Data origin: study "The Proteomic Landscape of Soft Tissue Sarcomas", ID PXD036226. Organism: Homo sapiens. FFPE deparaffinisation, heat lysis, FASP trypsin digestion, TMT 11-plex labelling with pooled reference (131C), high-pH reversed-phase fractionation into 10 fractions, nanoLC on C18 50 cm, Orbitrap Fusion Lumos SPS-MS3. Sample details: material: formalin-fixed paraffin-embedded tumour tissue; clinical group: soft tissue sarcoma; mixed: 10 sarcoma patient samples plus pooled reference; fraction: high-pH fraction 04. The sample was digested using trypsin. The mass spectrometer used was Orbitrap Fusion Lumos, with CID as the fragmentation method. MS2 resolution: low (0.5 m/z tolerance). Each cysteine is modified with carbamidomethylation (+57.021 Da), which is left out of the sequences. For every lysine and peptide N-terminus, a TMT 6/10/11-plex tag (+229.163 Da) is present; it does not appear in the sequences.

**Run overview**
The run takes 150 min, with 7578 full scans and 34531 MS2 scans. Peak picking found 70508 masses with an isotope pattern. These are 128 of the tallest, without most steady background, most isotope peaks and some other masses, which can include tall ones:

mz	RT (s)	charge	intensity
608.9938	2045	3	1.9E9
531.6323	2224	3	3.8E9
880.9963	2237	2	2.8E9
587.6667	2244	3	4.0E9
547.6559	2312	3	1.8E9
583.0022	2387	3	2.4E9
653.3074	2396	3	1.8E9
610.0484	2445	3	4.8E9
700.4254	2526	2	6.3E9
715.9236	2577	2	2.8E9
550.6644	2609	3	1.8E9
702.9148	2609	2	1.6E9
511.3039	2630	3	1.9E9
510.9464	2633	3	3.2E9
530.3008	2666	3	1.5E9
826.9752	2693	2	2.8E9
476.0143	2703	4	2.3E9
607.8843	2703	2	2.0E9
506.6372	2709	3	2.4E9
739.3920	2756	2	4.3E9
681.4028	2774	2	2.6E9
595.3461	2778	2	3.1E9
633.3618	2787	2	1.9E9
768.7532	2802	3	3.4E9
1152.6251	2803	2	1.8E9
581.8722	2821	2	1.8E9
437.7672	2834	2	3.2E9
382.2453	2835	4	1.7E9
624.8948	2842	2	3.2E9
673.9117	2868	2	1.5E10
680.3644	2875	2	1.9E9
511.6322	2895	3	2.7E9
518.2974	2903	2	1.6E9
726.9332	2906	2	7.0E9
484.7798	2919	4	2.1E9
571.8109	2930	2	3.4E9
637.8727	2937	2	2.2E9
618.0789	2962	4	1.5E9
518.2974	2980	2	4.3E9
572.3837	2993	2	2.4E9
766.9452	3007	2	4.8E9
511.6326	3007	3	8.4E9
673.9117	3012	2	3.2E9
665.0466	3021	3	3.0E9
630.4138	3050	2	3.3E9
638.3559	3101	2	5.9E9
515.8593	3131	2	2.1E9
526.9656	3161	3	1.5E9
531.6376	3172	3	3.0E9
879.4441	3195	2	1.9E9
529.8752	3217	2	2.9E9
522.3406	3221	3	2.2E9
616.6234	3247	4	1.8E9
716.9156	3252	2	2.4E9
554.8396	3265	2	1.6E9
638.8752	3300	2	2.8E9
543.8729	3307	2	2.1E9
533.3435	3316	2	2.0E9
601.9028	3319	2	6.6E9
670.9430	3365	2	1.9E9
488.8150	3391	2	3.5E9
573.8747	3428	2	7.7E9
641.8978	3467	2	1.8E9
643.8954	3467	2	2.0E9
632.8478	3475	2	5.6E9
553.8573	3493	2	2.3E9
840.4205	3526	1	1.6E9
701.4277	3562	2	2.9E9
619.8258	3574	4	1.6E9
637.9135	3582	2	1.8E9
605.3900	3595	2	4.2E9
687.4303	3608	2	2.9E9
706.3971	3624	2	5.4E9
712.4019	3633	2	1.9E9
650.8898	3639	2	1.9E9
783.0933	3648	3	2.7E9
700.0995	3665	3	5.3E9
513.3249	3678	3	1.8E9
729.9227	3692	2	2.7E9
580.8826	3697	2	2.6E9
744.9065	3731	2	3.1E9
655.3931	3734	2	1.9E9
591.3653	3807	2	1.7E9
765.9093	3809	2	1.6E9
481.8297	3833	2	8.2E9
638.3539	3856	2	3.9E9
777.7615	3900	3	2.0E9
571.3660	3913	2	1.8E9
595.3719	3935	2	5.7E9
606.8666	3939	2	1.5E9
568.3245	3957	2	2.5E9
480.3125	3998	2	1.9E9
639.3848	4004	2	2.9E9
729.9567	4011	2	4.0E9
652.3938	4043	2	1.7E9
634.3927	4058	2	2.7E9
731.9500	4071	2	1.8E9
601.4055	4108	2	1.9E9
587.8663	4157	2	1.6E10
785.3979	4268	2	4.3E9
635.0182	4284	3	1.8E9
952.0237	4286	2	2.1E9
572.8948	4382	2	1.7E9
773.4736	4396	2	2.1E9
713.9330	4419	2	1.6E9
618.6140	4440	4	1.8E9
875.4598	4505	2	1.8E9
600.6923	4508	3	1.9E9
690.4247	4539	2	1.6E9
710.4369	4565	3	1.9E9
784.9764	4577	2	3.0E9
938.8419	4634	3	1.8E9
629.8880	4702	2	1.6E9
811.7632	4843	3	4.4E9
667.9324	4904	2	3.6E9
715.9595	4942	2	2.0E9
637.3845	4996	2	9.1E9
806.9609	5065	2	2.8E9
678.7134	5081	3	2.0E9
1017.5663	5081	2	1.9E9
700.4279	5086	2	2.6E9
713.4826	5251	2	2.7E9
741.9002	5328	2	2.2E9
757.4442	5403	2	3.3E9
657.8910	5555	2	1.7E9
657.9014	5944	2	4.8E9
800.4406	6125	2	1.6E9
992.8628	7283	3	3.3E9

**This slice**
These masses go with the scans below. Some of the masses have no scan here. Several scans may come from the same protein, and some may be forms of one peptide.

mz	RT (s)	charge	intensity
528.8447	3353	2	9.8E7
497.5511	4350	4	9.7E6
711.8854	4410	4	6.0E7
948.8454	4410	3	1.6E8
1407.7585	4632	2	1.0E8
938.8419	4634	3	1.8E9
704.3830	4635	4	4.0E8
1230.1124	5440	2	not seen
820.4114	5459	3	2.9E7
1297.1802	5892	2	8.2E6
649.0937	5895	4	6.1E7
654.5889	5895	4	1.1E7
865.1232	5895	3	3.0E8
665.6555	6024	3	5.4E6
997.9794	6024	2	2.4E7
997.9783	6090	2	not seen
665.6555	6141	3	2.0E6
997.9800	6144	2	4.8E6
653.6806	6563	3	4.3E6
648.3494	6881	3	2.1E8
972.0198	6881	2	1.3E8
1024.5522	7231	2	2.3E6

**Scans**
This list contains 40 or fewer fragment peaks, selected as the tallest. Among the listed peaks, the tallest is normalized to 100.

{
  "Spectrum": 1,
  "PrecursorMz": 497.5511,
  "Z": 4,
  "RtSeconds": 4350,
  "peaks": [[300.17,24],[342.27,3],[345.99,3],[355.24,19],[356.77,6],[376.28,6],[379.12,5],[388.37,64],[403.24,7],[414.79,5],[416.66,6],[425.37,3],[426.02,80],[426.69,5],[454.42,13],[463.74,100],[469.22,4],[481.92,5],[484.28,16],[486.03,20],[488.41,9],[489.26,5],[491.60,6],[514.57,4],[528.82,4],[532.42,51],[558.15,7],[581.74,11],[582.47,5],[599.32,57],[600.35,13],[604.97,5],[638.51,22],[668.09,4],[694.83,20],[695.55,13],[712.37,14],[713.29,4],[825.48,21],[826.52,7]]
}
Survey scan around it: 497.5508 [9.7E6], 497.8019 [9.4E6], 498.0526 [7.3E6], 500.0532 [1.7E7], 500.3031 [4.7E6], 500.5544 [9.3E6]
Interpreted peaks:
mz,ion
403.24,y3 +LDR
599.32,y5 +PV
712.37,y6 +L
356.77,y6 2+
825.48,y7 +L
695.55,y12 2+
532.42,b7 2+
581.74,b8 2+ +V
388.37,b8 3+
638.51,b9 2+ +L
426.02,b9 3+
694.83,b10 2+ +L
484.28,y4-H2O
300.17,y5 2+ or b3 2+
463.74,b6 2+ or b10 3+
600.35,y5 isotope
713.29,y6 isotope
826.52,y7 isotope
Match: RPDSLQHVLLPVLDR - 0.99
Protein: Complement factor D (CFD, P00746)

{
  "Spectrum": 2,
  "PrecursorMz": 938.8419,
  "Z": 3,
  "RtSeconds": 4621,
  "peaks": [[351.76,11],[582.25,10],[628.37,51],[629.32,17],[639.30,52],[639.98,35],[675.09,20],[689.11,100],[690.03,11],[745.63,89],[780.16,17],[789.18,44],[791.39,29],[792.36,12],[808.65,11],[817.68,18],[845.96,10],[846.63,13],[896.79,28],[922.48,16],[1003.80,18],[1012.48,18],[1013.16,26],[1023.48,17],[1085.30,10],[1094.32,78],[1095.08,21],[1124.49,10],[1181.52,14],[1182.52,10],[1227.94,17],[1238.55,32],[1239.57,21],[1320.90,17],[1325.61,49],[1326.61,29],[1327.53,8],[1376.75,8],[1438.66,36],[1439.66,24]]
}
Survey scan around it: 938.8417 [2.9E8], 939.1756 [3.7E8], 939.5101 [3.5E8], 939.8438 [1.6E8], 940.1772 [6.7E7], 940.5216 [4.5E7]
Interpreted peaks:
mz,ion
628.37,y6
791.39,y7 +Y
922.48,y8 +M
1023.48,y9 +T
1124.49,y10 +T
1181.52,y11 +G
1238.55,y12 +G
1325.61,y13 +S
1438.66,y14 +L
351.76,b2 2+ +KD
639.30,b7 2+
1376.75,b8 +V
689.11,b8 2+
745.63,b9 2+ +L
789.18,b10 2+ +S
817.68,b11 2+ +G
845.96,b12 2+ +G
896.79,b13 2+ +T
1012.48,b15 2+ +TM
1094.32,b16 2+ +Y
1227.94,b19 2+ +PGI
1320.90,b21 2+ +AD
808.65,b11-H2O 2+
1085.30,b16-H2O 2+
582.25,b6 2+ or y11-H2O 2+
629.32,y6 isotope
792.36,y7 isotope
1182.52,y11 isotope
1239.57,y12 isotope
1326.61,y13 isotope
1439.66,y14 isotope
Match: KDLYANNVLSGGTTMYPGIADR - 0.99
Protein: Actin, aortic smooth muscle (ACTA2, P62736) (or a close relative)

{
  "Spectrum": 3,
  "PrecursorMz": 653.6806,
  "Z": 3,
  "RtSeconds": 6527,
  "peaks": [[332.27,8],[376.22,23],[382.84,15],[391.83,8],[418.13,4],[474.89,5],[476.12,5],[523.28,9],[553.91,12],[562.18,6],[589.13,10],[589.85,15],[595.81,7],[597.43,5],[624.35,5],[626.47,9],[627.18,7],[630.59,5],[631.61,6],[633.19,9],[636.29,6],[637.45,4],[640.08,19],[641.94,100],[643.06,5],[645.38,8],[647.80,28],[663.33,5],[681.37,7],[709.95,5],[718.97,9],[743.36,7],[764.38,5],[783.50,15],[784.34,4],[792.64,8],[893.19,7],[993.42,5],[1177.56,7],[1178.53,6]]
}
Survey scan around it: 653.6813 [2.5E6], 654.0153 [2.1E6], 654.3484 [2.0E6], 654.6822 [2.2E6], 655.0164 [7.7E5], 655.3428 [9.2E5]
Interpreted peaks:
mz,ion
376.22,y1 +K
523.28,y2 +M[Oxidation]
624.35,y3 +T
681.37,y4 +G
391.83,y5 2+ +T
993.42,b5
553.91,b6 2+ +L
1177.56,b7 +A
589.13,b7 2+
640.08,b8 2+ +T
718.97,b10 2+ +GT
792.64,b11 2+ +M[Oxidation]
663.33,y4-H2O
764.38,y5-H2O
474.89,y7-H2O 2+
709.95,b10-H2O 2+
783.50,b11-H2O 2+
647.80,p-H2O 3+
1178.53,b7 isotope
Match: EWFWDLATGTM[Oxidation]K - 0.99
Protein: Hemopexin (HPX, P02790)

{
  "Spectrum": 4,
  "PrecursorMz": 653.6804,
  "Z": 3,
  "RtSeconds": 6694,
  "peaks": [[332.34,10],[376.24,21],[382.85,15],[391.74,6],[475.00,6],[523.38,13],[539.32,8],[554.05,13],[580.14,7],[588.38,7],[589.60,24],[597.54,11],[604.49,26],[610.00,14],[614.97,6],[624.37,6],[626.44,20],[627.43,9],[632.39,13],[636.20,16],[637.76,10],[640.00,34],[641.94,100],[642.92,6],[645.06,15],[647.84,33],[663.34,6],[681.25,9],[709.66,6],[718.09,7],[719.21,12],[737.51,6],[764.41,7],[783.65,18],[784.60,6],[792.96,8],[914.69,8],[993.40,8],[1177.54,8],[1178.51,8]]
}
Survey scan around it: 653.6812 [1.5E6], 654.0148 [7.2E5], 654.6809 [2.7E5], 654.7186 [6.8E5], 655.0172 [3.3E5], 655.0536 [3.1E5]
The same precursor as scan 3, but 3 min later. Recurring here: that scan's b7 2+, b8 2+, b10 2+, y1, y2, y3, y4 and y5 2+.
Interpreted peaks:
mz,ion
376.24,y1 +K
523.38,y2 +M[Oxidation]
624.37,y3 +T
681.25,y4 +G
391.74,y5 2+ +T
993.40,b5
554.05,b6 2+ +L
1177.54,b7 +A
589.60,b7 2+
640.00,b8 2+ +T
719.21,b10 2+ +GT
663.34,y4-H2O
764.41,y5-H2O
783.65,b11-H2O 2+
647.84,p-H2O 3+
Match: EWFWDLATGTM[Oxidation]K - 0.99
Protein: Hemopexin (HPX, P02790)

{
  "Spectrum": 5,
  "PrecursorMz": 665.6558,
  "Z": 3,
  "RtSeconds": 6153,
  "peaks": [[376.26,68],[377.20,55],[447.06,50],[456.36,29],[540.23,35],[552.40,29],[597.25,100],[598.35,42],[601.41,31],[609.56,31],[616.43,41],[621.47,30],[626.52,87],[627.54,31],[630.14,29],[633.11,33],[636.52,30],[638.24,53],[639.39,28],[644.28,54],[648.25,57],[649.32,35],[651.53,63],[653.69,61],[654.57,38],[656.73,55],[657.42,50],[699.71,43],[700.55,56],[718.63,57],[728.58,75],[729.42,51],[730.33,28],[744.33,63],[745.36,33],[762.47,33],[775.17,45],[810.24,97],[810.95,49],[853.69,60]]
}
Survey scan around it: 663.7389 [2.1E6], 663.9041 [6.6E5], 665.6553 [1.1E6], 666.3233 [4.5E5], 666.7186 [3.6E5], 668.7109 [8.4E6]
Interpreted peaks:
mz,ion
540.23,y4
597.25,y5 +G
744.33,y6 +F
552.40,y9 2+ +DN[Deamidated]E
456.36,b2 +LI
626.52,b8 2+
728.58,b10 2+ +FG
810.24,b11 2+ +Y
853.69,b12 2+ +S
598.35,y5 isotope
745.36,y6 isotope
Match: LISWYDN[Deamidated]EFGYSN[Deamidated]R - 0.75; or something else - 0.25
Protein: Glyceraldehyde-3-phosphate dehydrogenase (GAPDH, P04406), if the peptide is right

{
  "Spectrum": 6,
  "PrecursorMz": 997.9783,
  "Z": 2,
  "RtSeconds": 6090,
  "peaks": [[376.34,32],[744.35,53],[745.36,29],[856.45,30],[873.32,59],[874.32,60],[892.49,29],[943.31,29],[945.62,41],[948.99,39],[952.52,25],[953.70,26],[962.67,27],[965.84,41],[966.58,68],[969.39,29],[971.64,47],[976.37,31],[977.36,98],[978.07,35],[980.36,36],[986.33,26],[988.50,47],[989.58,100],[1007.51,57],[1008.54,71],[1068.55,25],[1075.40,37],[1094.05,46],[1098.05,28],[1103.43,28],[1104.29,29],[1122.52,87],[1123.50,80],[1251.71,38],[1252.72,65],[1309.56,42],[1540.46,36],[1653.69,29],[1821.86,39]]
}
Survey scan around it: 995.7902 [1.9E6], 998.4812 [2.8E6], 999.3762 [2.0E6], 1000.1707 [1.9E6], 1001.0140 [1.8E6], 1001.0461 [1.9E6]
Interpreted peaks:
mz,ion
744.35,y6
873.32,y7 +E
988.50,y8 +N[Deamidated]
1103.43,y9 +D
892.49,b5
1007.51,b6 +D
1122.52,b7 +N[Deamidated]
1251.71,b8 +E
856.45,y7-NH3
745.36,y6 isotope
Match: LISWYDN[Deamidated]EFGYSN[Deamidated]R - 0.65; or something else - 0.35
Protein: Glyceraldehyde-3-phosphate dehydrogenase (GAPDH, P04406), if the peptide is right

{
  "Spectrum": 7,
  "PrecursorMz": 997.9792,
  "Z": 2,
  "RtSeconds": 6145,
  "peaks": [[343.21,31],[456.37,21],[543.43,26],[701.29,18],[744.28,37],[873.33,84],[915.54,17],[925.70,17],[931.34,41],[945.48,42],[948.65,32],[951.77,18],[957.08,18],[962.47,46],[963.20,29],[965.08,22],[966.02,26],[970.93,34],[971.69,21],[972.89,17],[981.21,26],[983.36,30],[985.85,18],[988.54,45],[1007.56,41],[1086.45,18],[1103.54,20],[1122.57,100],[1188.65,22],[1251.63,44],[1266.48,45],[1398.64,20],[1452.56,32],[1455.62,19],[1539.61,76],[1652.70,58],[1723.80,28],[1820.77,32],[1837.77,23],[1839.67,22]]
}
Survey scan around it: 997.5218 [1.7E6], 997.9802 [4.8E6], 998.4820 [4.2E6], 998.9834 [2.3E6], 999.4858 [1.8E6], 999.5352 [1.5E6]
Interpreted peaks:
mz,ion
744.28,y6
873.33,y7 +E
988.54,y8 +N[Deamidated]
1103.54,y9 +D
1266.48,y10 +Y
1452.56,y11 +W
1539.61,y12 +S
1652.70,y13 +I
343.21,b1 +L
456.37,b2 +I
543.43,b3 +S
1007.56,b6 +WYD
1122.57,b7 +N[Deamidated]
1251.63,b8 +E
1398.64,b9 +F
1455.62,b10 +G
1820.77,b13 +YSN[Deamidated]
1086.45,y9-NH3
Match: LISWYDN[Deamidated]EFGYSN[Deamidated]R - 0.99
Protein: Glyceraldehyde-3-phosphate dehydrogenase (GAPDH, P04406)

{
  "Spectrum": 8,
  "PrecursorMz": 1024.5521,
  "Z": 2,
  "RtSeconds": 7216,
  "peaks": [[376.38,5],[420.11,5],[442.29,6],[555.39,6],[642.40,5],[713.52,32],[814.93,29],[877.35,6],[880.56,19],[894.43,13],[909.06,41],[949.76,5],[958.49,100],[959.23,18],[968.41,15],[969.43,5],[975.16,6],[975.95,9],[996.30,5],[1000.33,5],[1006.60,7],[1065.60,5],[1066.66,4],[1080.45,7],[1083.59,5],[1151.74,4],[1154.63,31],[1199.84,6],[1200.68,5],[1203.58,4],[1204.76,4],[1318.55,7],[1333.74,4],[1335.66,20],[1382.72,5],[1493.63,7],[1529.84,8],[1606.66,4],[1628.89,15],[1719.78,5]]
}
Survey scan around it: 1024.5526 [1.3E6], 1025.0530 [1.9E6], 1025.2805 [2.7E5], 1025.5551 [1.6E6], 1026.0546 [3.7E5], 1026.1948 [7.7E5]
Interpreted peaks:
mz,ion
420.11,y4
894.43,y8
1080.45,y10 +DA
1335.66,y13 +PSA
1493.63,y15 +SA
1606.66,y16 +I
1719.78,y17 +I
442.29,b2 +VI
555.39,b3 +I
642.40,b4 +S
713.52,b5 +A
968.41,b8 +PSA
1083.59,b9 +D
1154.63,b10 +A
1382.72,b12 +PM
1529.84,b13 +F
1628.89,b14 +V
877.35,y8-NH3
1318.55,y13-NH3
1065.60,b9-H2O
880.56,b7-NH3 or b15 2+
969.43,b8 isotope
1066.66,b9-H2O isotope
Match: VIISAPSADAPMFVMGVN - 0.99
Protein: Glyceraldehyde-3-phosphate dehydrogenase (GAPDH, P04406)

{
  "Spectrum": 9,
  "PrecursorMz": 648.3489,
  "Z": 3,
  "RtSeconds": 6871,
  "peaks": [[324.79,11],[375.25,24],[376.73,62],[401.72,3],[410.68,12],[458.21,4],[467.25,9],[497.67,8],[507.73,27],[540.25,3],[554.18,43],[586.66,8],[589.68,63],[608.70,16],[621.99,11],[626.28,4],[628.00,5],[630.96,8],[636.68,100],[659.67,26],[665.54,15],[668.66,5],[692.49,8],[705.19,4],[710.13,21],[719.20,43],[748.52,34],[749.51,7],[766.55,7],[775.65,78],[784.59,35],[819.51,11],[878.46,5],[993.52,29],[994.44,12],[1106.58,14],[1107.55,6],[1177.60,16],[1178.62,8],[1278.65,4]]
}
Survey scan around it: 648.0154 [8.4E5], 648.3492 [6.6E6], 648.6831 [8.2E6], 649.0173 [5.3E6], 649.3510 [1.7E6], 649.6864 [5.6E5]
Relative to scan 4, this peptide measures about 15.99 Da lighter. Recurring here: scan 4's b5, b6 2+, b7, b7 2+, b10 2+ and y1. Shifted by that mass: that scan's y2 to 507.73, y3 to 608.70, y4 to 665.54.
Interpreted peaks:
mz,ion
376.73,y1 +K
507.73,y2 +M
608.70,y3 +T
665.54,y4 +G
766.55,y5 +T
626.28,y9 2+
692.49,b3 +EWF
878.46,b4 +W
993.52,b5 +D
497.67,b5 2+
1106.58,b6 +L
554.18,b6 2+
1177.60,b7 +A
589.68,b7 2+
1278.65,b8 +T
668.66,b9 2+ +G
719.20,b10 2+ +T
784.59,b11 2+ +M
748.52,y5-H2O
819.51,y6-H2O
630.96,b8-H2O 2+
659.67,b9-H2O 2+
710.13,b10-H2O 2+
775.65,b11-H2O 2+
410.68,y6-H2O 2+ or y6-NH3 2+
994.44,b5 isotope
1107.55,b6 isotope
1178.62,b7 isotope
Match: EWFWDLATGTMK - 0.99
Protein: Hemopexin (HPX, P02790)

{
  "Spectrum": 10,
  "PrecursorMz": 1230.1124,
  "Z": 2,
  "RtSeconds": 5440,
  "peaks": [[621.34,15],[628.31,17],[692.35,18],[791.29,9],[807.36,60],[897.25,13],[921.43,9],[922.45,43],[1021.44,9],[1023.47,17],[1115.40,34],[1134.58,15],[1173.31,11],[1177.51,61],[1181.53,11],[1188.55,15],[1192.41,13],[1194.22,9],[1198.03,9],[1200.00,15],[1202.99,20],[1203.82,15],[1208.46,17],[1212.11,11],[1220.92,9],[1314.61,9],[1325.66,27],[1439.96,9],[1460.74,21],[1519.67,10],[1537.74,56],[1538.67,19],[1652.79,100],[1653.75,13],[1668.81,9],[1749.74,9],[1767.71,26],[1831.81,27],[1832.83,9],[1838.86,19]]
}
Compared with scan 2, this peptide measures about 355.29 Da lighter. The peaks in common include scan 2's y6, y7, y9, y11 and y13. Moved by the same mass: scan 2's b8 to 1021.44 (b7 here).
Interpreted peaks:
mz,ion
628.31,y6
791.29,y7 +Y
1023.47,y9 +TM
1181.53,y11 +GT
1325.66,y13 +SG
1537.74,y15 +VL
1652.79,y16 +N[Deamidated]
1767.71,y17 +N[Deamidated]
1838.86,y18 +A
621.34,b3 +DLY
692.35,b4 +A
807.36,b5 +N[Deamidated]
1021.44,b7 +N[Deamidated]V
1134.58,b8 +L
1668.81,b14
1831.81,b15 +Y
1749.74,y17-H2O
922.45,y8 or b6
1519.67,b13-H2O or y15-H2O
1220.92,p-H2O 2+
1538.67,y15 isotope
1653.75,y16 isotope
1832.83,b15 isotope
Match: DLYAN[Deamidated]N[Deamidated]VLSGGTTMYPGIADR - 0.95
Protein: Actin, aortic smooth muscle (ACTA2, P62736) (or a close relative)

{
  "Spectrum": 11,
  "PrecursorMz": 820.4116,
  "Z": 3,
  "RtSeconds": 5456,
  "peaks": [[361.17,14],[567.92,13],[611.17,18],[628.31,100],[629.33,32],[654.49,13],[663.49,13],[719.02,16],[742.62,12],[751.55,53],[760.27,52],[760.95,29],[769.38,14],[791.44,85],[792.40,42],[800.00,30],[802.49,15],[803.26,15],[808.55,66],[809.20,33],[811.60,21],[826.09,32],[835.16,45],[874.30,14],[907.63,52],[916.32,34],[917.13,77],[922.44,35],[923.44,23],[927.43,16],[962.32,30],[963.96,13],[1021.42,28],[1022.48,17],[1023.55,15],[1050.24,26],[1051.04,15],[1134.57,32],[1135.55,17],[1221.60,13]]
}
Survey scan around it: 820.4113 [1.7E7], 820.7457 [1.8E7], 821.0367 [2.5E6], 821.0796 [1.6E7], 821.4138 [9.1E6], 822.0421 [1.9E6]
Same neutral mass as scan 10, in a different charge state and at about the same time. Shared peaks include scan 10's b7, b8, y6 and y7.
Interpreted peaks:
mz,ion
361.17,y3 +ADR
628.31,y6 +PGI
791.44,y7 +Y
663.49,y13 2+
1021.42,b7
1134.57,b8 +L
567.92,b8 2+
1221.60,b9 +S
719.02,b12 2+ +GGT
835.16,b14 2+ +TM
916.32,b15 2+ +Y
1050.24,b18 2+ +PGI
654.49,y13-H2O 2+
826.09,b14-H2O 2+
907.63,b15-H2O 2+
760.27,b13-H2O 2+ or y15-H2O 2+
769.38,y15 2+ or b13 2+
922.44,y8 or b6
629.33,y6 isotope
792.40,y7 isotope
1022.48,b7 isotope
1135.55,b8 isotope
Match: DLYAN[Deamidated]N[Deamidated]VLSGGTTMYPGIADR - 0.80; or something else - 0.20
Protein: Actin, aortic smooth muscle (ACTA2, P62736) (or a close relative), if the peptide is right

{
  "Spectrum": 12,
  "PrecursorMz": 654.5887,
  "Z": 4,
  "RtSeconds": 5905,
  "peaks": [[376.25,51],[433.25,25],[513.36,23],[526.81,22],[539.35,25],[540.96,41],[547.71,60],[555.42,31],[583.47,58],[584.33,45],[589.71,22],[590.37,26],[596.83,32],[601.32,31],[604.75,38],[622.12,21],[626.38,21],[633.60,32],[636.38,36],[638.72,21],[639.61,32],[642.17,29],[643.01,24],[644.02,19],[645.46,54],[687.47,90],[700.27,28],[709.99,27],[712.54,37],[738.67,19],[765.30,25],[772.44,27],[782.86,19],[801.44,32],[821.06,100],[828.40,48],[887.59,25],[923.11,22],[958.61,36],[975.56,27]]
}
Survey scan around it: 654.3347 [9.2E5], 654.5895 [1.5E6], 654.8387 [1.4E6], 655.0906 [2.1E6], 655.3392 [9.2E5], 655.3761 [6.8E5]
Interpreted peaks:
mz,ion
601.32,y4
700.27,y5 +V
638.72,y11 2+
687.47,y12 2+ +P
772.44,y14 2+ +GI
821.06,y15 2+ +P
547.71,y15 3+
596.83,y16 3+ +F
639.61,y17 3+ +E
828.40,b5
975.56,b6 +F
887.59,b14 2+
923.11,b15 2+ +A
958.61,b16 2+ +A
Match: LLQDEFPGIPSPLDAAVECHR and a sodium ion in place of a proton (+21.982 Da), position not fixed by the fragments - 0.40; or something else - 0.60
Protein: Hemopexin (HPX, P02790), if the peptide is right

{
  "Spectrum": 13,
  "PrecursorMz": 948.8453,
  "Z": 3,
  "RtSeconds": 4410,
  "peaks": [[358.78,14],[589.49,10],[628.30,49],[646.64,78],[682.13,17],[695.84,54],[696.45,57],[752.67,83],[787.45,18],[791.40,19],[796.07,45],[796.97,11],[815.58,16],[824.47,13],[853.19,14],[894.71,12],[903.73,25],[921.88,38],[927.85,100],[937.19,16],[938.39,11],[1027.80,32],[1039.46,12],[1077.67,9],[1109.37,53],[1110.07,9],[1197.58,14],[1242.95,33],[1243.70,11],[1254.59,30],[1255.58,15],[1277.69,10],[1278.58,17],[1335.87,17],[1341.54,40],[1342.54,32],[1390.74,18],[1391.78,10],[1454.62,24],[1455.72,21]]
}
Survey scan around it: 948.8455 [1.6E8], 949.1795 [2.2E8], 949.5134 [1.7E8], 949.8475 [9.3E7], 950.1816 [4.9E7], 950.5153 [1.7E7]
Interpreted peaks: no ion series assigned
Match: no reliable match

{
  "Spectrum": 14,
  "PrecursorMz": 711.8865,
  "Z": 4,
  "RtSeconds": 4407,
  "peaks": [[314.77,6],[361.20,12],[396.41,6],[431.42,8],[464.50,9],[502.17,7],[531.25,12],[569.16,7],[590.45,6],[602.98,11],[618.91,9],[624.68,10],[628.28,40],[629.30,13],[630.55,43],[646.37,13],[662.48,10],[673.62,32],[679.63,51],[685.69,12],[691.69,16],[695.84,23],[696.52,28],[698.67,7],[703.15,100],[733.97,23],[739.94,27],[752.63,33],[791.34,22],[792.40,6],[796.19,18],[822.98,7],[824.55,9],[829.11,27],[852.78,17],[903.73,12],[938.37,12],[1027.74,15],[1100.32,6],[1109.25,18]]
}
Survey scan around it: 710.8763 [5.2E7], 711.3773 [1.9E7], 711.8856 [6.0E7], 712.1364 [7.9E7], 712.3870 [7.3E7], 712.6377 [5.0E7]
Interpreted peaks: no ion series assigned
Match: not identified

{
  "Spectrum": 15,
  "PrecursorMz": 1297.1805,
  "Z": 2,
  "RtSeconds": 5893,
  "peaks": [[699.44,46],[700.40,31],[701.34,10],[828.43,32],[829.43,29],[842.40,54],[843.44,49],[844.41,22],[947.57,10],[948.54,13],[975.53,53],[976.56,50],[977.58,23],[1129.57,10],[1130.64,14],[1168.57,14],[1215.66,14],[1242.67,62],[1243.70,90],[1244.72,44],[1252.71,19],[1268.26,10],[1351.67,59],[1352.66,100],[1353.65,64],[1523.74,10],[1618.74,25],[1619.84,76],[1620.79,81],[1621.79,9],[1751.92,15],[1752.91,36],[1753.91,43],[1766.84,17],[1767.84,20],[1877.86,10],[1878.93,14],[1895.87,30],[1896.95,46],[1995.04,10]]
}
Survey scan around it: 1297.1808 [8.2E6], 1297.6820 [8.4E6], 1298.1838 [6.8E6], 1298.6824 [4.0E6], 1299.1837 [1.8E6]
Interpreted peaks:
mz,ion
842.40,y7
1351.67,y12
1618.74,y15 +PGI
699.44,b4
828.43,b5 +E
975.53,b6 +F
1129.57,b8 +PG
1242.67,b9 +I
1523.74,b12 +PSP
1751.92,b14 +LD
1877.86,y17-NH3
1619.84,b13-NH3
947.57,a6
1620.79,b13-NH3 isotope
1878.93,y17-NH3 isotope
Match: LLQDEFPGIPSPLDAAVECHR - 0.90
Protein: Hemopexin (HPX, P02790)

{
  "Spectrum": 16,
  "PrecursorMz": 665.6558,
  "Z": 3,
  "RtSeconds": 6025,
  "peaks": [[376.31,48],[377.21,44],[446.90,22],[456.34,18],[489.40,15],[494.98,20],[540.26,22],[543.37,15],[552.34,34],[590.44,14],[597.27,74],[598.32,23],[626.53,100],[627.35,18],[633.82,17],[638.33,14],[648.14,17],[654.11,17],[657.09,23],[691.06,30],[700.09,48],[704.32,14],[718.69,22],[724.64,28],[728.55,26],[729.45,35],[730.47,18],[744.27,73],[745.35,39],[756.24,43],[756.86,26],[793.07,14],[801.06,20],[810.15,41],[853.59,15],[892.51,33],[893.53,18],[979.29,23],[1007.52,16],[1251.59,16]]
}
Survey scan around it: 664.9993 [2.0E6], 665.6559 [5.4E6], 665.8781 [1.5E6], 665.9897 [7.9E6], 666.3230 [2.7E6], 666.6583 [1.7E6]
The same neutral mass as scan 7, at another charge, but 2 min earlier. Recurring here: that scan's b2, b3, b6, b8 and y6.
Interpreted peaks:
mz,ion
377.21,y3 +SN[Deamidated]R
540.26,y4 +Y
597.27,y5 +G
744.27,y6 +F
494.98,y8 2+ +N[Deamidated]E
552.34,y9 2+ +D
633.82,y10 2+ +Y
456.34,b2 +LI
543.37,b3 +S
729.45,b4 +W
892.51,b5 +Y
446.90,b5 2+
1007.52,b6 +D
1251.59,b8 +N[Deamidated]E
626.53,b8 2+
700.09,b9 2+ +F
728.55,b10 2+ +G
810.15,b11 2+ +Y
853.59,b12 2+ +S
691.06,b9-H2O 2+
801.06,b11-H2O 2+
598.32,y5 isotope
730.47,b4 isotope
745.35,y6 isotope
893.53,b5 isotope
Match: LISWYDN[Deamidated]EFGYSN[Deamidated]R - 0.90
Protein: Glyceraldehyde-3-phosphate dehydrogenase (GAPDH, P04406)

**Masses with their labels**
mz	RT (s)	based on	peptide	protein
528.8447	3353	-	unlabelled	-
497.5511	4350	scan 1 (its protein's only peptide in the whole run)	RPDSLQHVLLPVLDR	CFD (rests on one peptide)
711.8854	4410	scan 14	unlabelled	-
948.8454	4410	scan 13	unlabelled	-
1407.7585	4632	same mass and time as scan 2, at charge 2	KDLYANNVLSGGTTMYPGIADR	ACTA2 (or a close relative)
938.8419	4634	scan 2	KDLYANNVLSGGTTMYPGIADR	ACTA2 (or a close relative)
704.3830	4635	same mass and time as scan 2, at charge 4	KDLYANNVLSGGTTMYPGIADR	ACTA2 (or a close relative)
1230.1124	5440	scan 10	DLYAN[Deamidated]N[Deamidated]VLSGGTTMYPGIADR	ACTA2 (or a close relative)
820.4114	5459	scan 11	DLYAN[Deamidated]N[Deamidated]VLSGGTTMYPGIADR (uncertain)	ACTA2 (or a close relative), if the peptide is right
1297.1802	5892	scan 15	LLQDEFPGIPSPLDAAVECHR	HPX
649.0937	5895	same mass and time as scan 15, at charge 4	LLQDEFPGIPSPLDAAVECHR	HPX
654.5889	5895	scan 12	LLQDEFPGIPSPLDAAVECHR, carrying a sodium ion in place of a proton (+21.982 Da) at an undetermined site (only a guess)	HPX, if the peptide is right
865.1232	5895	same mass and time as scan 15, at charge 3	LLQDEFPGIPSPLDAAVECHR	HPX
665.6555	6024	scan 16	LISWYDN[Deamidated]EFGYSN[Deamidated]R	GAPDH
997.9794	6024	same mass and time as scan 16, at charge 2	LISWYDN[Deamidated]EFGYSN[Deamidated]R	GAPDH
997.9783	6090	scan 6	LISWYDN[Deamidated]EFGYSN[Deamidated]R (uncertain)	GAPDH, if the peptide is right
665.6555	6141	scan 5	LISWYDN[Deamidated]EFGYSN[Deamidated]R (uncertain)	GAPDH, if the peptide is right
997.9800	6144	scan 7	LISWYDN[Deamidated]EFGYSN[Deamidated]R	GAPDH
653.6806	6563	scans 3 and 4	EWFWDLATGTM[Oxidation]K	HPX
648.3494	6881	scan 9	EWFWDLATGTMK	HPX
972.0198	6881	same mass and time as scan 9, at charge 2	EWFWDLATGTMK	HPX
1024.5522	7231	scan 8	VIISAPSADAPMFVMGVN	GAPDH

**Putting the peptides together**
- Scans 2 and 10: 2 peptides of Actin, aortic smooth muscle (ACTA2, P62736). These scans cover residues 293-314 of its 377 residues. Each could also come from a close relative. Scan 11 may belong here too.
- Scans 3, 4, 9 and 15: 2 peptides of Hemopexin (HPX, P02790). These scans cover residues 131-151 and 167-178 of its 462 residues. Scan 12 may belong here too.
- Scans 7, 8 and 16: 2 peptides of Glyceraldehyde-3-phosphate dehydrogenase (GAPDH, P04406). These scans cover residues 119-136 and 310-323 of its 335 residues. Scans 5 and 6 may belong here too.